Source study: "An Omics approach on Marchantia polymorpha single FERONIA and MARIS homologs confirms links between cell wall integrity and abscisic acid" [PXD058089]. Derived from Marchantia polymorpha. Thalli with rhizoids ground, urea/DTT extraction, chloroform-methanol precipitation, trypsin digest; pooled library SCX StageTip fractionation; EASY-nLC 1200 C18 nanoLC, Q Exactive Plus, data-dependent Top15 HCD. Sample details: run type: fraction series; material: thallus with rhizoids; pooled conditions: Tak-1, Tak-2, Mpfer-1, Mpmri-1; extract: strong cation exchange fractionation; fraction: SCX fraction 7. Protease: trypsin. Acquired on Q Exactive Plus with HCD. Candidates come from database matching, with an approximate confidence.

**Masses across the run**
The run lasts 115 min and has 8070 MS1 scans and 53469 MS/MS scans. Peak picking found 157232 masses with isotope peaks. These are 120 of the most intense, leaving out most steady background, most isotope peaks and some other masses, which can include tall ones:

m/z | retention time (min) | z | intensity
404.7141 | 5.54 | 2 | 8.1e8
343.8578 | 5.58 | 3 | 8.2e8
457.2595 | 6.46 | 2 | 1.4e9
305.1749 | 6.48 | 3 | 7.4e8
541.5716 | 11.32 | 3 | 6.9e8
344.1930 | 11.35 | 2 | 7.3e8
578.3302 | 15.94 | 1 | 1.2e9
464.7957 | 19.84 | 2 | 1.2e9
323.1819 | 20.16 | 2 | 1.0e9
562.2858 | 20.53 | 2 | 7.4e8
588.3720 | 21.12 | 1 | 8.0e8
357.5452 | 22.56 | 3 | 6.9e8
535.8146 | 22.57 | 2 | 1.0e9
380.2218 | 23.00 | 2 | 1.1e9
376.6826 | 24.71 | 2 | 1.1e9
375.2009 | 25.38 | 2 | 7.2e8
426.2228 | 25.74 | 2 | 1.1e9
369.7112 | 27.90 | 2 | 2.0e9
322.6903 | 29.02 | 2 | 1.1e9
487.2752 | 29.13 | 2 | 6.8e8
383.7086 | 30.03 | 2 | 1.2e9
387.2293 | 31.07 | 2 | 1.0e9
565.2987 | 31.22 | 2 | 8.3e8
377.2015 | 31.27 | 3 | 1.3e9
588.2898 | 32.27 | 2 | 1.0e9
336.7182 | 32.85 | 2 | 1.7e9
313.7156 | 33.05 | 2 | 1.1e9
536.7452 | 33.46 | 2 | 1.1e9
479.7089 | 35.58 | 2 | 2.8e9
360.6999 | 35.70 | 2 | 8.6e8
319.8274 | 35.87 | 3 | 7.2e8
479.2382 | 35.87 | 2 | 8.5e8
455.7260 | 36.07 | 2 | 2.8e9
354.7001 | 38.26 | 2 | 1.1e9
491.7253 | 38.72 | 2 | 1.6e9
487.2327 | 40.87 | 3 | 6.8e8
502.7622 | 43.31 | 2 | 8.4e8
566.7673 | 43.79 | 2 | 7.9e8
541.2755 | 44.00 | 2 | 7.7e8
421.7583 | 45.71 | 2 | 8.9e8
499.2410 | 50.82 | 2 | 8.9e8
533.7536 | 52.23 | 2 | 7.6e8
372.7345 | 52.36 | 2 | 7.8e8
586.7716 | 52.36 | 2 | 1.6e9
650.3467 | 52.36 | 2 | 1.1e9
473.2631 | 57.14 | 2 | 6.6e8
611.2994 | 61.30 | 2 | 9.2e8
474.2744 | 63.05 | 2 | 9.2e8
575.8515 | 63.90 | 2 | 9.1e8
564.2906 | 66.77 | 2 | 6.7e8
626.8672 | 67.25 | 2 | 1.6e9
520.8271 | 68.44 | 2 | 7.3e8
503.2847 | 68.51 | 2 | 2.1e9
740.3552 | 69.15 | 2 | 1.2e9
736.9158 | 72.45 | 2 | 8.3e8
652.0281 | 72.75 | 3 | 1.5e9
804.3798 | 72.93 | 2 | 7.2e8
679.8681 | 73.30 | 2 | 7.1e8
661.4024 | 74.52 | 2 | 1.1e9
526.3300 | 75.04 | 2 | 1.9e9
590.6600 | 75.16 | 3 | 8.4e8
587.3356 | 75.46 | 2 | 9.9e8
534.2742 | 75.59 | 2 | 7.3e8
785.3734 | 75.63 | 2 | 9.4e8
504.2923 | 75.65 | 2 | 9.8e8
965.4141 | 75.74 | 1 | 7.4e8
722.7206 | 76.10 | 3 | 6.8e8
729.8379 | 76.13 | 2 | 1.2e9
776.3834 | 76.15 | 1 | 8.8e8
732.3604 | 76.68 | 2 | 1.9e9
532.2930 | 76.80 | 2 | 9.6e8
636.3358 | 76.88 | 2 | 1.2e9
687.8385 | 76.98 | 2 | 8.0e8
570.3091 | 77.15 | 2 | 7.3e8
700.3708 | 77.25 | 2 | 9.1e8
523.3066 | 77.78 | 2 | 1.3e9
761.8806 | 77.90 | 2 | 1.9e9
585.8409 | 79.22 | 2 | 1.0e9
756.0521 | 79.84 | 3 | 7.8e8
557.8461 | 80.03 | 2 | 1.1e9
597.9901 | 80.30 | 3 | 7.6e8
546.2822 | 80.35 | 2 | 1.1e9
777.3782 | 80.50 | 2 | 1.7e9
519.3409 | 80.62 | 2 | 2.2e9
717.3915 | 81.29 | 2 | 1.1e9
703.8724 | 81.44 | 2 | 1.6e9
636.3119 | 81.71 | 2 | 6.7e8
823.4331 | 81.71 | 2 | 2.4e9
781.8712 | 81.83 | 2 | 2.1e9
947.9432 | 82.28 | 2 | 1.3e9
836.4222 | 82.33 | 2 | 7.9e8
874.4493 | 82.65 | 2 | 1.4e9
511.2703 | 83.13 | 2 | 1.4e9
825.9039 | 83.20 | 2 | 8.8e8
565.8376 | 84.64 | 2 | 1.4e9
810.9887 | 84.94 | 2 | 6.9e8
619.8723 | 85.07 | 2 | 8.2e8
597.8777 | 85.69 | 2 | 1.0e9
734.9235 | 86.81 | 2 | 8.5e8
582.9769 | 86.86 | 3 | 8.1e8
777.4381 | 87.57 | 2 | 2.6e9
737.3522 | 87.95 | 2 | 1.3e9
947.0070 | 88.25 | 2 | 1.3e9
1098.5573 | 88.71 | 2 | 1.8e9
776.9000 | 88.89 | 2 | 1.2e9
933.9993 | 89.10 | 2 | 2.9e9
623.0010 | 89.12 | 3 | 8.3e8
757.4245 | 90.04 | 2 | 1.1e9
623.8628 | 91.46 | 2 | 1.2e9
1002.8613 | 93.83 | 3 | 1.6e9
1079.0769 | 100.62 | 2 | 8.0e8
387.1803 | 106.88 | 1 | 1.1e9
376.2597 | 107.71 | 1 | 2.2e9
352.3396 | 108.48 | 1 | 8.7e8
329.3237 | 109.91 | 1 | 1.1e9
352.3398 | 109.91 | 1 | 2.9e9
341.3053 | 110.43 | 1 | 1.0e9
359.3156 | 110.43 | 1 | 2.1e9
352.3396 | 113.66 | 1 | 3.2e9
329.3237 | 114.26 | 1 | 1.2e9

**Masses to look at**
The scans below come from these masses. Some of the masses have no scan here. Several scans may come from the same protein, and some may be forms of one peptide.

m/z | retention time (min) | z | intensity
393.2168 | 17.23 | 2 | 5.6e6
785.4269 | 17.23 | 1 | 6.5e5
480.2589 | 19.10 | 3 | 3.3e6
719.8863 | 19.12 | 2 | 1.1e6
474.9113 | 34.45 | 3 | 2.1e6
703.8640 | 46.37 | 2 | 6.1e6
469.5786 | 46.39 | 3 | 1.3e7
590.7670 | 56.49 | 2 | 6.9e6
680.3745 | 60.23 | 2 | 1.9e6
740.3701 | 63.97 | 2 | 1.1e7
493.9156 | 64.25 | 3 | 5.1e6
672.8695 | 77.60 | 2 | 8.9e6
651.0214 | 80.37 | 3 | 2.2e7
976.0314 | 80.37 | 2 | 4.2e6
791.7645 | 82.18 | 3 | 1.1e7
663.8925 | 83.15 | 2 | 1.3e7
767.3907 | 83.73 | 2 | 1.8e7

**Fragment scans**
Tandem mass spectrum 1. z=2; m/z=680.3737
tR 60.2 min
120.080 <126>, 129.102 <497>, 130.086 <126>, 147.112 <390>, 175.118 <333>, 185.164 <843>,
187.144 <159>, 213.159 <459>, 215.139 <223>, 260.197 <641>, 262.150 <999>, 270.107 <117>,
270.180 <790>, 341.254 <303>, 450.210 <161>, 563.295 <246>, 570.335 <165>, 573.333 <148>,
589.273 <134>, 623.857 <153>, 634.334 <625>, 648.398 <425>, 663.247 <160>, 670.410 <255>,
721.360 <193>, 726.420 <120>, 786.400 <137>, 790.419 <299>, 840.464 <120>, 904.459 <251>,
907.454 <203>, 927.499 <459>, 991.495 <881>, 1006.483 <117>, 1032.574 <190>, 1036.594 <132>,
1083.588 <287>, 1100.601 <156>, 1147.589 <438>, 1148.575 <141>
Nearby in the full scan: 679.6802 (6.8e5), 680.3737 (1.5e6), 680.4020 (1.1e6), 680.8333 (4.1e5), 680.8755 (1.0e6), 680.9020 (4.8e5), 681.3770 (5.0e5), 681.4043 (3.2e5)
Match: VLGVSNGVALM(ox)QR
P(correct): 99%
Source protein: Hydroxyethylthiazole kinase (Mp_4g05380, A0AAF6B6M0)
Labelled peaks:
- y1, 175.118
- a2, 185.164
- b2, 213.159
- b3, 270.180
- y3, 450.210
- y4, 563.295
- b6, 570.335
- y5, 634.334
- b8, 726.420
- y7, 790.419
- y8-CH4SO, 840.464
- y8, 904.459
- y9-CH4SO, 927.499
- y9, 991.495
- y11-CH4SO, 1083.588
- y11, 1147.589

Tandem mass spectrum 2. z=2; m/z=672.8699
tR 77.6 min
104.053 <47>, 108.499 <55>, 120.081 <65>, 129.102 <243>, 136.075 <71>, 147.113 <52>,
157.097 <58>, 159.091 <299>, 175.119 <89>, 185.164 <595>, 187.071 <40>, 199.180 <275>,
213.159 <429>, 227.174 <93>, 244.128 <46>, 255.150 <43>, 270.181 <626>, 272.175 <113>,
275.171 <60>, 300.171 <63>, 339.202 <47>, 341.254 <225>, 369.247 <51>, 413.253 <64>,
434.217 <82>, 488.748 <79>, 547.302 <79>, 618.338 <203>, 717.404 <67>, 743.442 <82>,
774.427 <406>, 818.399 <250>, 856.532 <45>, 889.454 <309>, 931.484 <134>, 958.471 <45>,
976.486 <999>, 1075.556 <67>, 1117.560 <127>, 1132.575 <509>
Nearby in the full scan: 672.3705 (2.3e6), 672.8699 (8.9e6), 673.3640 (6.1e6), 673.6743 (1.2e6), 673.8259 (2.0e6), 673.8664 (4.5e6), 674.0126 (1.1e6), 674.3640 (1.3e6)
Relative to scan 1, the neutral mass is about 15.01 Da lighter. Shared peaks include that scan's b2, b3 and y1. Moved by the same mass: scan 1's y8 to 889.454, y9 to 976.486, y11 to 1132.575.
Match: VLGVSN(deam)GVALMQR
P(correct): 99%
Source protein: Hydroxyethylthiazole kinase (Mp_4g05380, A0AAF6B6M0)
Labelled peaks:
- Imm-M, 104.053
- int GV-CO, 129.102
- int GV, 157.097
- y1, 175.119
- a2, 185.164
- b2, 213.159
- int GVS, 244.128
- b3, 270.181
- a4, 341.254
- b4, 369.247
- y3, 434.217
- y9++, 488.748
- y4, 547.302
- y5, 618.338
- y6, 717.404
- y7, 774.427
- y8, 889.454
- y9-H2O, 958.471
- y9, 976.486
- y10, 1075.556
- y11, 1132.575

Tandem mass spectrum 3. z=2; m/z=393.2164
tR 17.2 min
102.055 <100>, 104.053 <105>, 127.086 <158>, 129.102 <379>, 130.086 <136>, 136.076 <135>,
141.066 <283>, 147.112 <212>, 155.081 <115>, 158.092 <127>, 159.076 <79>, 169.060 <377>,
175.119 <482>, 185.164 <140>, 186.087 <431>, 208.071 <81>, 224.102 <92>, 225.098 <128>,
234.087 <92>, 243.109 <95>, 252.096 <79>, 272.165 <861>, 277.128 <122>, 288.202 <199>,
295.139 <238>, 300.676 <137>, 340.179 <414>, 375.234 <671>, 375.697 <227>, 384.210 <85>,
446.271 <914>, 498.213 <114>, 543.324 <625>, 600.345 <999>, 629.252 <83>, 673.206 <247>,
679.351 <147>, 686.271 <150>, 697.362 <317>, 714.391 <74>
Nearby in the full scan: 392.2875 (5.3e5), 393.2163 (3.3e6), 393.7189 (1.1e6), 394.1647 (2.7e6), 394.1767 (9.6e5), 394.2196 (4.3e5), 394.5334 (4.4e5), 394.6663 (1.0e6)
Match: ANGPASLR
P(correct): 99%
Source protein: Hydroxyethylthiazole kinase (Mp_4g05380, A0AAF6B6M0)
Labelled peaks:
- int GP-CO, 127.086
- int AS-H2O, 141.066
- int GP, 155.081
- a2, 158.092
- int AS, 159.076
- b2-NH3, 169.060
- y1, 175.119
- b2, 186.087
- b3-H2O, 225.098
- b3, 243.109
- y5++, 272.165
- y2, 288.202
- y6++, 300.676
- y3, 375.234
- precursor-H2O++, 384.210
- y4, 446.271
- y5, 543.324
- y6, 600.345
- y7-NH3, 697.362
- y7, 714.391

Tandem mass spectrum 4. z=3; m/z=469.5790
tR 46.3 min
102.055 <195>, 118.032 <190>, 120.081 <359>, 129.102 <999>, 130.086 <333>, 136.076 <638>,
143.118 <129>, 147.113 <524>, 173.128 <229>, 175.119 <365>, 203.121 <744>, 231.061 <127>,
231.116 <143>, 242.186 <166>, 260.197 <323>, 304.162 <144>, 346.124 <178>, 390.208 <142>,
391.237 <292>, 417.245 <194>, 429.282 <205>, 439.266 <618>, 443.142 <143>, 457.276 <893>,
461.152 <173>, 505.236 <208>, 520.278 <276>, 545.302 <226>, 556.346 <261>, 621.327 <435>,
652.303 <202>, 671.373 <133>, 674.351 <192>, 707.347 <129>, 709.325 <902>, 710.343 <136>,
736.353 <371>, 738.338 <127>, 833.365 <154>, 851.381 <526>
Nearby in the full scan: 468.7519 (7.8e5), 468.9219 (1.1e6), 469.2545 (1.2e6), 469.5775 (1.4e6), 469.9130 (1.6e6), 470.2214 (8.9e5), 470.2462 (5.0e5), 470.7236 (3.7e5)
Match: KLGGTVDDTEMIK
P(correct): 99%
Source protein: T-complex protein 1 subunit delta (Mp_6g14150, A0AAF6BRW2)
Labelled peaks:
- Imm-E, 102.055
- y1-H2O, 129.102
- y1-NH3, 130.086
- y1, 147.113
- int DD, 231.061
- b2, 242.186
- y2, 260.197
- int DTE, 346.124
- y3, 391.237
- a5, 429.282
- b5-H2O, 439.266
- b5, 457.276
- int DDTE, 461.152
- y4, 520.278
- b6, 556.346
- y5, 621.327
- b7, 671.373
- y6, 736.353
- y7-H2O, 833.365
- y7, 851.381

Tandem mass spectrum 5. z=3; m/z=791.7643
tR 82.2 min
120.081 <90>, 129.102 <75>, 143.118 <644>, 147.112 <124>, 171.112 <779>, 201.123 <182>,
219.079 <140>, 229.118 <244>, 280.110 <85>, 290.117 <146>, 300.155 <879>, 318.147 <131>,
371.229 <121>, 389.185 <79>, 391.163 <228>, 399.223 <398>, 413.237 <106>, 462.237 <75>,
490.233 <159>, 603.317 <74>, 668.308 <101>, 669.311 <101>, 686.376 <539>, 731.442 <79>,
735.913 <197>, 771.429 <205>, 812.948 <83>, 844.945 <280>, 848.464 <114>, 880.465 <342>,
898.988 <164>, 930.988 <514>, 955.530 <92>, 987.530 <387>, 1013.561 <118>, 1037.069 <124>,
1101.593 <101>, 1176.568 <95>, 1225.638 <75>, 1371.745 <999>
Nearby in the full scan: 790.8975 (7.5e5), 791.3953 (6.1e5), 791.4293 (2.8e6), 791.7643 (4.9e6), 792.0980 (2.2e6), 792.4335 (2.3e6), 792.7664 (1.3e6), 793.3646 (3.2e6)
Match: AVEVLTAM(ox)AVPVELSDRESLVK at M+1
P(correct): 99%
Source protein: T-complex protein 1 subunit delta (Mp_6g14150, A0AAF6BRW2)
Labelled peaks:
- y1-H2O, 129.102
- a2, 143.118
- y1, 147.112
- b2, 171.112
- int LS, 201.123
- int AM(ox), 219.079
- int VE, 229.118
- int AM(ox)A, 290.117
- b3, 300.155
- int M(ox)AV, 318.147
- a4, 371.229
- int AM(ox)AV, 389.185
- int TAM(ox)A, 391.163
- b4, 399.223
- y12++, 686.376
- y6, 731.442
- y13++, 735.913
- y14++, 771.429
- y15-CH4SO++, 812.948
- y15++, 844.945
- y16-CH4SO++, 848.464
- y16++, 880.465
- y17-CH4SO++, 898.988
- y17++, 930.988
- y18-CH4SO++, 955.530
- y18++, 987.530
- y19++, 1037.069
- y20++, 1101.593
- y12, 1371.745

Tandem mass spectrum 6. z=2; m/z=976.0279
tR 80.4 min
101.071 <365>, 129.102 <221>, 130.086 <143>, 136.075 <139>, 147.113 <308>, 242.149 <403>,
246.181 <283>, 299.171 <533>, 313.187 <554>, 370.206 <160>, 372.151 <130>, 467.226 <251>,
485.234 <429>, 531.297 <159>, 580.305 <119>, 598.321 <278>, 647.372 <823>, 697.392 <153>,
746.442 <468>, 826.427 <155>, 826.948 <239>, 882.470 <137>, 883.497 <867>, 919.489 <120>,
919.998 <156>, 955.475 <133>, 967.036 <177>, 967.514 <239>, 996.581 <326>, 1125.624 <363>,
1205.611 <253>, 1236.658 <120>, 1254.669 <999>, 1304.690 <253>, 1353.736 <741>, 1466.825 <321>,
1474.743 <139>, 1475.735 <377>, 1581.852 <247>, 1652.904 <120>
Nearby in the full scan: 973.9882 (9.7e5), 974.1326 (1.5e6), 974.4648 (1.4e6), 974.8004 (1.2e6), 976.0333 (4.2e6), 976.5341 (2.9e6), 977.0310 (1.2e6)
Match: LGQADLVEEIHVGSGSIVK
P(correct): 99%
Source protein: T-complex protein 1 subunit delta (Mp_6g14150, A0AAF6BRW2)
Labelled peaks:
- Imm-Q, 101.071
- y1-H2O, 129.102
- y1-NH3, 130.086
- y1, 147.113
- y2, 246.181
- b3, 299.171
- b4, 370.206
- int GQAD, 372.151
- b5-H2O, 467.226
- b5, 485.234
- b6-H2O, 580.305
- b6, 598.321
- y7, 647.372
- b7, 697.392
- y8, 746.442
- b8, 826.427
- y16++, 826.948
- y17-NH3++, 882.470
- y9, 883.497
- y18++, 919.489
- y18++ isotope, 919.998
- b9, 955.475
- precursor-H2O++, 967.036
- precursor-NH3++, 967.514
- y10, 996.581
- y11, 1125.624
- b11, 1205.611
- y12-H2O, 1236.658
- y12, 1254.669
- b12, 1304.690
- y13, 1353.736
- y14, 1466.825
- y15, 1581.852
- y16, 1652.904

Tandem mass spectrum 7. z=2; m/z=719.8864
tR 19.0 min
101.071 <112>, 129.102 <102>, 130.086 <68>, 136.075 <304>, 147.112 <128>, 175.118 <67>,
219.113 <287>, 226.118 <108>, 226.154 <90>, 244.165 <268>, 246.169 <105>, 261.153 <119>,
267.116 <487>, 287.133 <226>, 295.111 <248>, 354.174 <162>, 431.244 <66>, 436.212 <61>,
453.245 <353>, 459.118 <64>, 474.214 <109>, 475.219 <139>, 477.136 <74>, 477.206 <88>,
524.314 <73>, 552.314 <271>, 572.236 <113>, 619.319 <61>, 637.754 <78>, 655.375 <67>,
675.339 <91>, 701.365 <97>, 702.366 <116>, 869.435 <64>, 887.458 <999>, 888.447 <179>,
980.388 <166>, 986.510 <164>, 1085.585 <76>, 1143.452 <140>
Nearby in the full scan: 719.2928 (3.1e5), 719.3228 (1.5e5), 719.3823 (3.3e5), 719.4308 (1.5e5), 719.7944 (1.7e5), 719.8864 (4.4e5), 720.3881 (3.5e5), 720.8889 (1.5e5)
Match: PGAQVVPGGGGGKTEK
P(correct): 90%
Source protein: T-complex protein 1 subunit delta (Mp_6g14150, A0AAF6BRW2)
Labelled peaks:
- Imm-Q, 101.071
- y1-H2O, 129.102
- y1-NH3, 130.086
- y1, 147.112
- b3, 226.118
- b4, 354.174
- b5-NH3, 436.212
- b5, 453.245
- a6, 524.314
- b6, 552.314
- y10-H2O, 869.435
- y10, 887.458
- y11, 986.510
- y12, 1085.585

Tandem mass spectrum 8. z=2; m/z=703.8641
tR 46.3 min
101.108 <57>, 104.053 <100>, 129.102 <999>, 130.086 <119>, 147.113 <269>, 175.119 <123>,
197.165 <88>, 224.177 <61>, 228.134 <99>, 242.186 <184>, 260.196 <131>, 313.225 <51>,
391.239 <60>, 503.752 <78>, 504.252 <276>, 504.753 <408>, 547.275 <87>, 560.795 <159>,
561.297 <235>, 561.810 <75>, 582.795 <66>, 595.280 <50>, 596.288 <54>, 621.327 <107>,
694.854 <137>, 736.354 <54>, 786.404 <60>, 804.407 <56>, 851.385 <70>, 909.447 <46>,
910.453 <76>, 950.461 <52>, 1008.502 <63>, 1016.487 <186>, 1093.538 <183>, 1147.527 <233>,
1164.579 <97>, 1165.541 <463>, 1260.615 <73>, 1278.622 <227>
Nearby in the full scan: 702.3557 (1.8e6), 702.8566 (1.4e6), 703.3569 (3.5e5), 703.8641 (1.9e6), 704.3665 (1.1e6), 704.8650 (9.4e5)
The same neutral mass as scan 4, at another charge and at about the same time. Shared peaks include that scan's b2, y1, y2, y3, y5, y6 and y7.
Match: KLGGTVDDTEMIK
P(correct): 99%
Source protein: T-complex protein 1 subunit delta (Mp_6g14150, A0AAF6BRW2)
Labelled peaks:
- a1, 101.108
- Imm-M, 104.053
- y1-H2O, 129.102
- y1-NH3, 130.086
- y1, 147.113
- b2-H2O, 224.177
- int LGG, 228.134
- b2, 242.186
- y2, 260.196
- y3, 391.239
- y5, 621.327
- precursor-H2O++, 694.854
- y6, 736.354
- b8, 786.404
- y7, 851.385
- b10, 1016.487
- b11, 1147.527
- y11, 1165.541
- b12, 1260.615
- y12, 1278.622

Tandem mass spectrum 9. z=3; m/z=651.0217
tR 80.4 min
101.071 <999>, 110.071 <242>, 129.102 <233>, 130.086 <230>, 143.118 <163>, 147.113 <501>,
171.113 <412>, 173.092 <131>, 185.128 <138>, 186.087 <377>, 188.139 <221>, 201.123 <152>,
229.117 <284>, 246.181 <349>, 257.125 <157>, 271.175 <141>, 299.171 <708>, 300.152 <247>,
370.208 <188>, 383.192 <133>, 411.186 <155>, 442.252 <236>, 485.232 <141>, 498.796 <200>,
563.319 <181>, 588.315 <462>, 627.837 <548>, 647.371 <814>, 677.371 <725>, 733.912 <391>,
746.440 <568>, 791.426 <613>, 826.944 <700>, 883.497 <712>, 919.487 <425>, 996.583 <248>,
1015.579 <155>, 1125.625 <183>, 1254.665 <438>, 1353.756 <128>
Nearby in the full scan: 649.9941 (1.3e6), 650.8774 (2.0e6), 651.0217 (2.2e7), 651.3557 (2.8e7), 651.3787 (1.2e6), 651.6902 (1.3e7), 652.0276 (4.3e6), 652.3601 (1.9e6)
Same neutral mass as scan 6, in a different charge state and at about the same time. The peaks in common include scan 6's y7, y8, y9, y10, y11, y12, y16++ and y18++.
Match: LGQADLVEEIHVGSGSIVK
P(correct): 99%
Source protein: T-complex protein 1 subunit delta (Mp_6g14150, A0AAF6BRW2)
Labelled peaks:
- Imm-Q, 101.071
- Imm-H, 110.071
- y1-H2O, 129.102
- y1-NH3, 130.086
- a2, 143.118
- y1, 147.113
- b2, 171.113
- int GQ, 186.087
- int SI, 201.123
- int DL, 229.117
- y2, 246.181
- int GQA, 257.125
- a3, 271.175
- b3, 299.171
- b4, 370.208
- y9++, 442.252
- b5, 485.232
- y10++, 498.796
- y11++, 563.319
- y12++, 627.837
- y7, 647.371
- y13++, 677.371
- y14++, 733.912
- y8, 746.440
- y15++, 791.426
- y16++, 826.944
- y9, 883.497
- y18++, 919.487
- y10, 996.583
- y11, 1125.625
- y12, 1254.665

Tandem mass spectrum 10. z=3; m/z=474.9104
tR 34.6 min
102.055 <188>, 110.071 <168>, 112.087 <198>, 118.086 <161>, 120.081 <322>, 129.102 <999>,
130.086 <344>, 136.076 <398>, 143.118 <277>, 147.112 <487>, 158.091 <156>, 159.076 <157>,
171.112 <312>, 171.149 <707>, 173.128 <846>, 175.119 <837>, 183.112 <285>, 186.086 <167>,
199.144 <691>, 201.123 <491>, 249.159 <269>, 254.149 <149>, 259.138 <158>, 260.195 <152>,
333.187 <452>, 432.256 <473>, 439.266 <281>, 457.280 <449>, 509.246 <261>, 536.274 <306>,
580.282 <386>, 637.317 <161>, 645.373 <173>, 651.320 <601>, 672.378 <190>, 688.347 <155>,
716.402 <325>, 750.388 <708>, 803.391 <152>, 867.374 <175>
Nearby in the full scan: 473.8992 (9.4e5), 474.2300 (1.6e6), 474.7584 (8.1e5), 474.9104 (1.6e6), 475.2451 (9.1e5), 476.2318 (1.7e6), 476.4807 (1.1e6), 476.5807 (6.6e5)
Relative to scan 4, this peptide measures about 15.99 Da heavier. Shared peaks include scan 4's b5, y1 and y2. Shifted by that mass: that scan's y4 to 536.274, y5 to 637.317, y7 to 867.374.
Match: KLGGTVDDTEM(ox)IK
P(correct): 99%
Source protein: T-complex protein 1 subunit delta (Mp_6g14150, A0AAF6BRW2)
Labelled peaks:
- Imm-E, 102.055
- y1-H2O, 129.102
- y1-NH3, 130.086
- y1, 147.112
- y2, 260.195
- b5-H2O, 439.266
- b5, 457.280
- y4, 536.274
- y5, 637.317
- y6-CH4SO, 688.347
- y7, 867.374

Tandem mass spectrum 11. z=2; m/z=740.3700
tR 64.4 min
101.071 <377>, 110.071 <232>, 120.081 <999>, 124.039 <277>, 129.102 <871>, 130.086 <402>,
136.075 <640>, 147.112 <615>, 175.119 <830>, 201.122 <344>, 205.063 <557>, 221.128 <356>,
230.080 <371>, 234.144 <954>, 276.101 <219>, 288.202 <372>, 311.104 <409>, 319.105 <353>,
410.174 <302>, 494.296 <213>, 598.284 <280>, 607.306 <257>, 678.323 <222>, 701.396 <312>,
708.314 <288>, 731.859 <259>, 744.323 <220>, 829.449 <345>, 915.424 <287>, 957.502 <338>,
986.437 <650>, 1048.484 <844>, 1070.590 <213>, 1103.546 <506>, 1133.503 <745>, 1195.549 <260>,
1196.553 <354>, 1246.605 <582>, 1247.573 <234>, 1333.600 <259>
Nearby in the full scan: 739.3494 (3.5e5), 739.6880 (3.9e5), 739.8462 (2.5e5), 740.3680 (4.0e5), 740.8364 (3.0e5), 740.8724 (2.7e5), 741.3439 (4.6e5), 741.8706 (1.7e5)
Match: DVEREDIEFISK
P(correct): 90%
Source protein: T-complex protein 1 subunit delta (Mp_6g14150, A0AAF6BRW2)
Labelled peaks:
- Imm-F, 120.081
- y1-H2O, 129.102
- y1-NH3, 130.086
- y1, 147.112
- y2, 234.144
- y4, 494.296
- precursor-NH3++, 731.859
- b8, 986.437
- b9, 1133.503
- b10, 1246.605

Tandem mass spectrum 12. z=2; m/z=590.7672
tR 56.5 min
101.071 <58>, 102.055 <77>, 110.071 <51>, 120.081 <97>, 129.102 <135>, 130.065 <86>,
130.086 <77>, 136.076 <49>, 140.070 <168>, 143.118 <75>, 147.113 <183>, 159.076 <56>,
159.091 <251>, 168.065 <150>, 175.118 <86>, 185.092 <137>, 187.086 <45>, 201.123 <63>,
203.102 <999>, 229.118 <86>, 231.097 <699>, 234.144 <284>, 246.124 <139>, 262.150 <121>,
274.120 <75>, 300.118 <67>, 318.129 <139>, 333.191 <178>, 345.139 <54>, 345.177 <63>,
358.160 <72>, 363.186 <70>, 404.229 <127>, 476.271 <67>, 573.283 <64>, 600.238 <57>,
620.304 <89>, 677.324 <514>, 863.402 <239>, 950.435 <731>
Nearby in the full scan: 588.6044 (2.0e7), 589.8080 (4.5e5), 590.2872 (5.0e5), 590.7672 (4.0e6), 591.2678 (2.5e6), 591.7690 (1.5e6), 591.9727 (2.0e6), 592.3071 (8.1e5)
Match: TESWGSEAWK
P(correct): 99%
Source protein: Hydroxyethylthiazole kinase (Mp_4g05380, A0AAF6B6M0)
Labelled peaks:
- Imm-E, 102.055
- y1-H2O, 129.102
- y1-NH3, 130.086
- y1, 147.113
- Imm-W, 159.091
- a2, 203.102
- b2, 231.097
- int SW-CO, 246.124
- int SW, 274.120
- b3-H2O, 300.118
- b3, 318.129
- y2, 333.191
- int GSEA, 345.139
- y3, 404.229
- y5, 620.304
- y6, 677.324
- y7, 863.402
- y8, 950.435

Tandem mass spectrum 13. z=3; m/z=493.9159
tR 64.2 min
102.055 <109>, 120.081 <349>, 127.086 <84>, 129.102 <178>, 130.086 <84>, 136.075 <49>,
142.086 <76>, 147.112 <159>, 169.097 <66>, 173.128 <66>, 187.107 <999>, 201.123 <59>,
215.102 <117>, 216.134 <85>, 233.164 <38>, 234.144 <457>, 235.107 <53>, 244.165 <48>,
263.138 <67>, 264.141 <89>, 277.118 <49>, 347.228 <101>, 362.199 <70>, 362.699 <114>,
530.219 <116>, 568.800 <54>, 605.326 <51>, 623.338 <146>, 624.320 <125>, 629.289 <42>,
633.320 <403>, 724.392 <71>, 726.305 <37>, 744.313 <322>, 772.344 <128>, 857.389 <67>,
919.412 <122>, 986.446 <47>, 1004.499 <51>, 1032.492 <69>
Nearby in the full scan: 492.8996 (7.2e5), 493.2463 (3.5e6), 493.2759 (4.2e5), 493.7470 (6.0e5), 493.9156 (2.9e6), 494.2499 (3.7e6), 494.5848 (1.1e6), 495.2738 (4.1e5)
Same neutral mass as scan 11, in a different charge state and at about the same time. Shared peaks include that scan's b8, y1 and y2.
Match: DVEREDIEFISK
P(correct): 99%
Source protein: T-complex protein 1 subunit delta (Mp_6g14150, A0AAF6BRW2)
Labelled peaks:
- Imm-E, 102.055
- Imm-F, 120.081
- y1-H2O, 129.102
- y1-NH3, 130.086
- y1, 147.112
- int IS-CO, 173.128
- a2, 187.107
- int IS, 201.123
- b2, 215.102
- y2-H2O, 216.134
- y2, 234.144
- int EF, 277.118
- y3, 347.228
- int ERED, 530.219
- y9++, 568.800
- y5-H2O, 605.326
- y5, 623.338
- y10-H2O++, 624.320
- b5, 629.289
- y10++, 633.320
- b6-H2O, 726.305
- b6, 744.313
- b7, 857.389
- b8, 986.446

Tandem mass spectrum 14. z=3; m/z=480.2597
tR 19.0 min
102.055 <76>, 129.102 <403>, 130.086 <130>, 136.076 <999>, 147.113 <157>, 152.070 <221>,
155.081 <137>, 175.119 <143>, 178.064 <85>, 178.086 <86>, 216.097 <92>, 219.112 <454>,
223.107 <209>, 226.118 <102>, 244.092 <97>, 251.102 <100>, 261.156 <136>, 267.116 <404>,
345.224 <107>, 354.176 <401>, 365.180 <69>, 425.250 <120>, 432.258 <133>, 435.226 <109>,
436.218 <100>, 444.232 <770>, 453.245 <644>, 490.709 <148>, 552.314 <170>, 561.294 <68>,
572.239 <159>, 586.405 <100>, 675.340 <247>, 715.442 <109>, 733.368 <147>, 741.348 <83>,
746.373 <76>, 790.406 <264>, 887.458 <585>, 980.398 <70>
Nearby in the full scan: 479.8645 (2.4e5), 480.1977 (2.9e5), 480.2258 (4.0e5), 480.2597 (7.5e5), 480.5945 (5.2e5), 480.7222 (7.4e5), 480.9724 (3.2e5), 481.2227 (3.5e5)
The same neutral mass as scan 7, in a different charge state and at about the same time. Shared peaks include scan 7's b3, b4, b5, b6, y1 and y10.
Match: PGAQVVPGGGGGKTEK
P(correct): 90%
Source protein: T-complex protein 1 subunit delta (Mp_6g14150, A0AAF6BRW2)
Labelled peaks:
- Imm-E, 102.055
- y1-H2O, 129.102
- y1-NH3, 130.086
- y1, 147.113
- b2, 155.081
- b3, 226.118
- b4, 354.176
- a5, 425.250
- b5-NH3, 436.218
- y10++, 444.232
- b5, 453.245
- b6, 552.314
- y9, 790.406
- y10, 887.458

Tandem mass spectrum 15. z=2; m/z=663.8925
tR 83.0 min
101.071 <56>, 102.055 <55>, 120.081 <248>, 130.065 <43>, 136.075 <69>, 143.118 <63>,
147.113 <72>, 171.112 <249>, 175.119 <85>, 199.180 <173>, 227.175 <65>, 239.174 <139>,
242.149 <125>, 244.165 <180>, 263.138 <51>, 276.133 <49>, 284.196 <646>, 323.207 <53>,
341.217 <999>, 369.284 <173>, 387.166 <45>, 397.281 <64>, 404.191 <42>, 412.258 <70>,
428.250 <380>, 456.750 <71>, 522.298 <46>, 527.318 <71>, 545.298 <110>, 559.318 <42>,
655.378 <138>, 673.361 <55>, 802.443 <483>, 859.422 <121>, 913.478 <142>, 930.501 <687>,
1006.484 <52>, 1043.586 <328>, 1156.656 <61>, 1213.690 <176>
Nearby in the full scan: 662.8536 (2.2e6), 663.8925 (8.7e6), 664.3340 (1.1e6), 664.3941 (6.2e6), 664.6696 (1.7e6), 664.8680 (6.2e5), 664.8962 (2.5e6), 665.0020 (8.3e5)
Match: IGLIQFQVSPPK
P(correct): 99%
Source protein: T-complex protein 1 subunit delta (Mp_6g14150, A0AAF6BRW2)
Labelled peaks:
- Imm-Q, 101.071
- Imm-F, 120.081
- a2, 143.118
- y1, 147.113
- b2, 171.112
- int LI-CO, 199.180
- int LI, 227.175
- int IQ, 242.149
- y2, 244.165
- int QF, 276.133
- b3, 284.196
- y3-H2O, 323.207
- y3, 341.217
- a4, 369.284
- b4, 397.281
- int QFQ, 404.191
- y4, 428.250
- y8-H2O++, 456.750
- y9++, 522.298
- y5, 527.318
- y6, 655.378
- y7, 802.443
- y8-NH3, 913.478
- y8, 930.501
- y9, 1043.586
- y11, 1213.690

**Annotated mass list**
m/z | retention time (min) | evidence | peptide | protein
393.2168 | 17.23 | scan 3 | ANGPASLR | Hydroxyethylthiazole kinase (A0AAF6B6M0)
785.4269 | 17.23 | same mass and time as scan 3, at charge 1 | ANGPASLR | Hydroxyethylthiazole kinase (A0AAF6B6M0)
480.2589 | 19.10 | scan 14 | PGAQVVPGGGGGKTEK | T-complex protein 1 subunit delta (A0AAF6BRW2)
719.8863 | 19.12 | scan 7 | PGAQVVPGGGGGKTEK | T-complex protein 1 subunit delta (A0AAF6BRW2)
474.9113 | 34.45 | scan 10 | KLGGTVDDTEM(ox)IK | T-complex protein 1 subunit delta (A0AAF6BRW2)
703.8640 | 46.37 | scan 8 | KLGGTVDDTEMIK | T-complex protein 1 subunit delta (A0AAF6BRW2)
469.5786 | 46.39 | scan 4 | KLGGTVDDTEMIK | T-complex protein 1 subunit delta (A0AAF6BRW2)
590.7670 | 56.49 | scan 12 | TESWGSEAWK | Hydroxyethylthiazole kinase (A0AAF6B6M0)
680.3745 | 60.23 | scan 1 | VLGVSNGVALM(ox)QR | Hydroxyethylthiazole kinase (A0AAF6B6M0)
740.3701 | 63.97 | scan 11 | DVEREDIEFISK | T-complex protein 1 subunit delta (A0AAF6BRW2)
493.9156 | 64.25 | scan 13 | DVEREDIEFISK | T-complex protein 1 subunit delta (A0AAF6BRW2)
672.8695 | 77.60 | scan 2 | VLGVSN(deam)GVALMQR | Hydroxyethylthiazole kinase (A0AAF6B6M0)
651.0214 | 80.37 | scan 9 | LGQADLVEEIHVGSGSIVK | T-complex protein 1 subunit delta (A0AAF6BRW2)
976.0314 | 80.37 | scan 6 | LGQADLVEEIHVGSGSIVK | T-complex protein 1 subunit delta (A0AAF6BRW2)
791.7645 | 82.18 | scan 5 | AVEVLTAM(ox)AVPVELSDRESLVK at M+1 | T-complex protein 1 subunit delta (A0AAF6BRW2)
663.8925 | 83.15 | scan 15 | IGLIQFQVSPPK | T-complex protein 1 subunit delta (A0AAF6BRW2)
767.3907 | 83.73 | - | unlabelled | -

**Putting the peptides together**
- Scans 1, 2, 3 and 12: 3 peptides of Hydroxyethylthiazole kinase (Mp_4g05380, A0AAF6B6M0). These scans cover residues 10-19, 190-202 and 247-254 of its 278 residues.
- Scans 4, 5, 6, 7, 8, 9, 10, 11, 13, 14 and 15: 6 peptides of T-complex protein 1 subunit delta (Mp_6g14150, A0AAF6BRW2). These scans cover residues 2-17, 138-159, 207-219, 242-253, 323-334 and 352-370 of its 534 residues.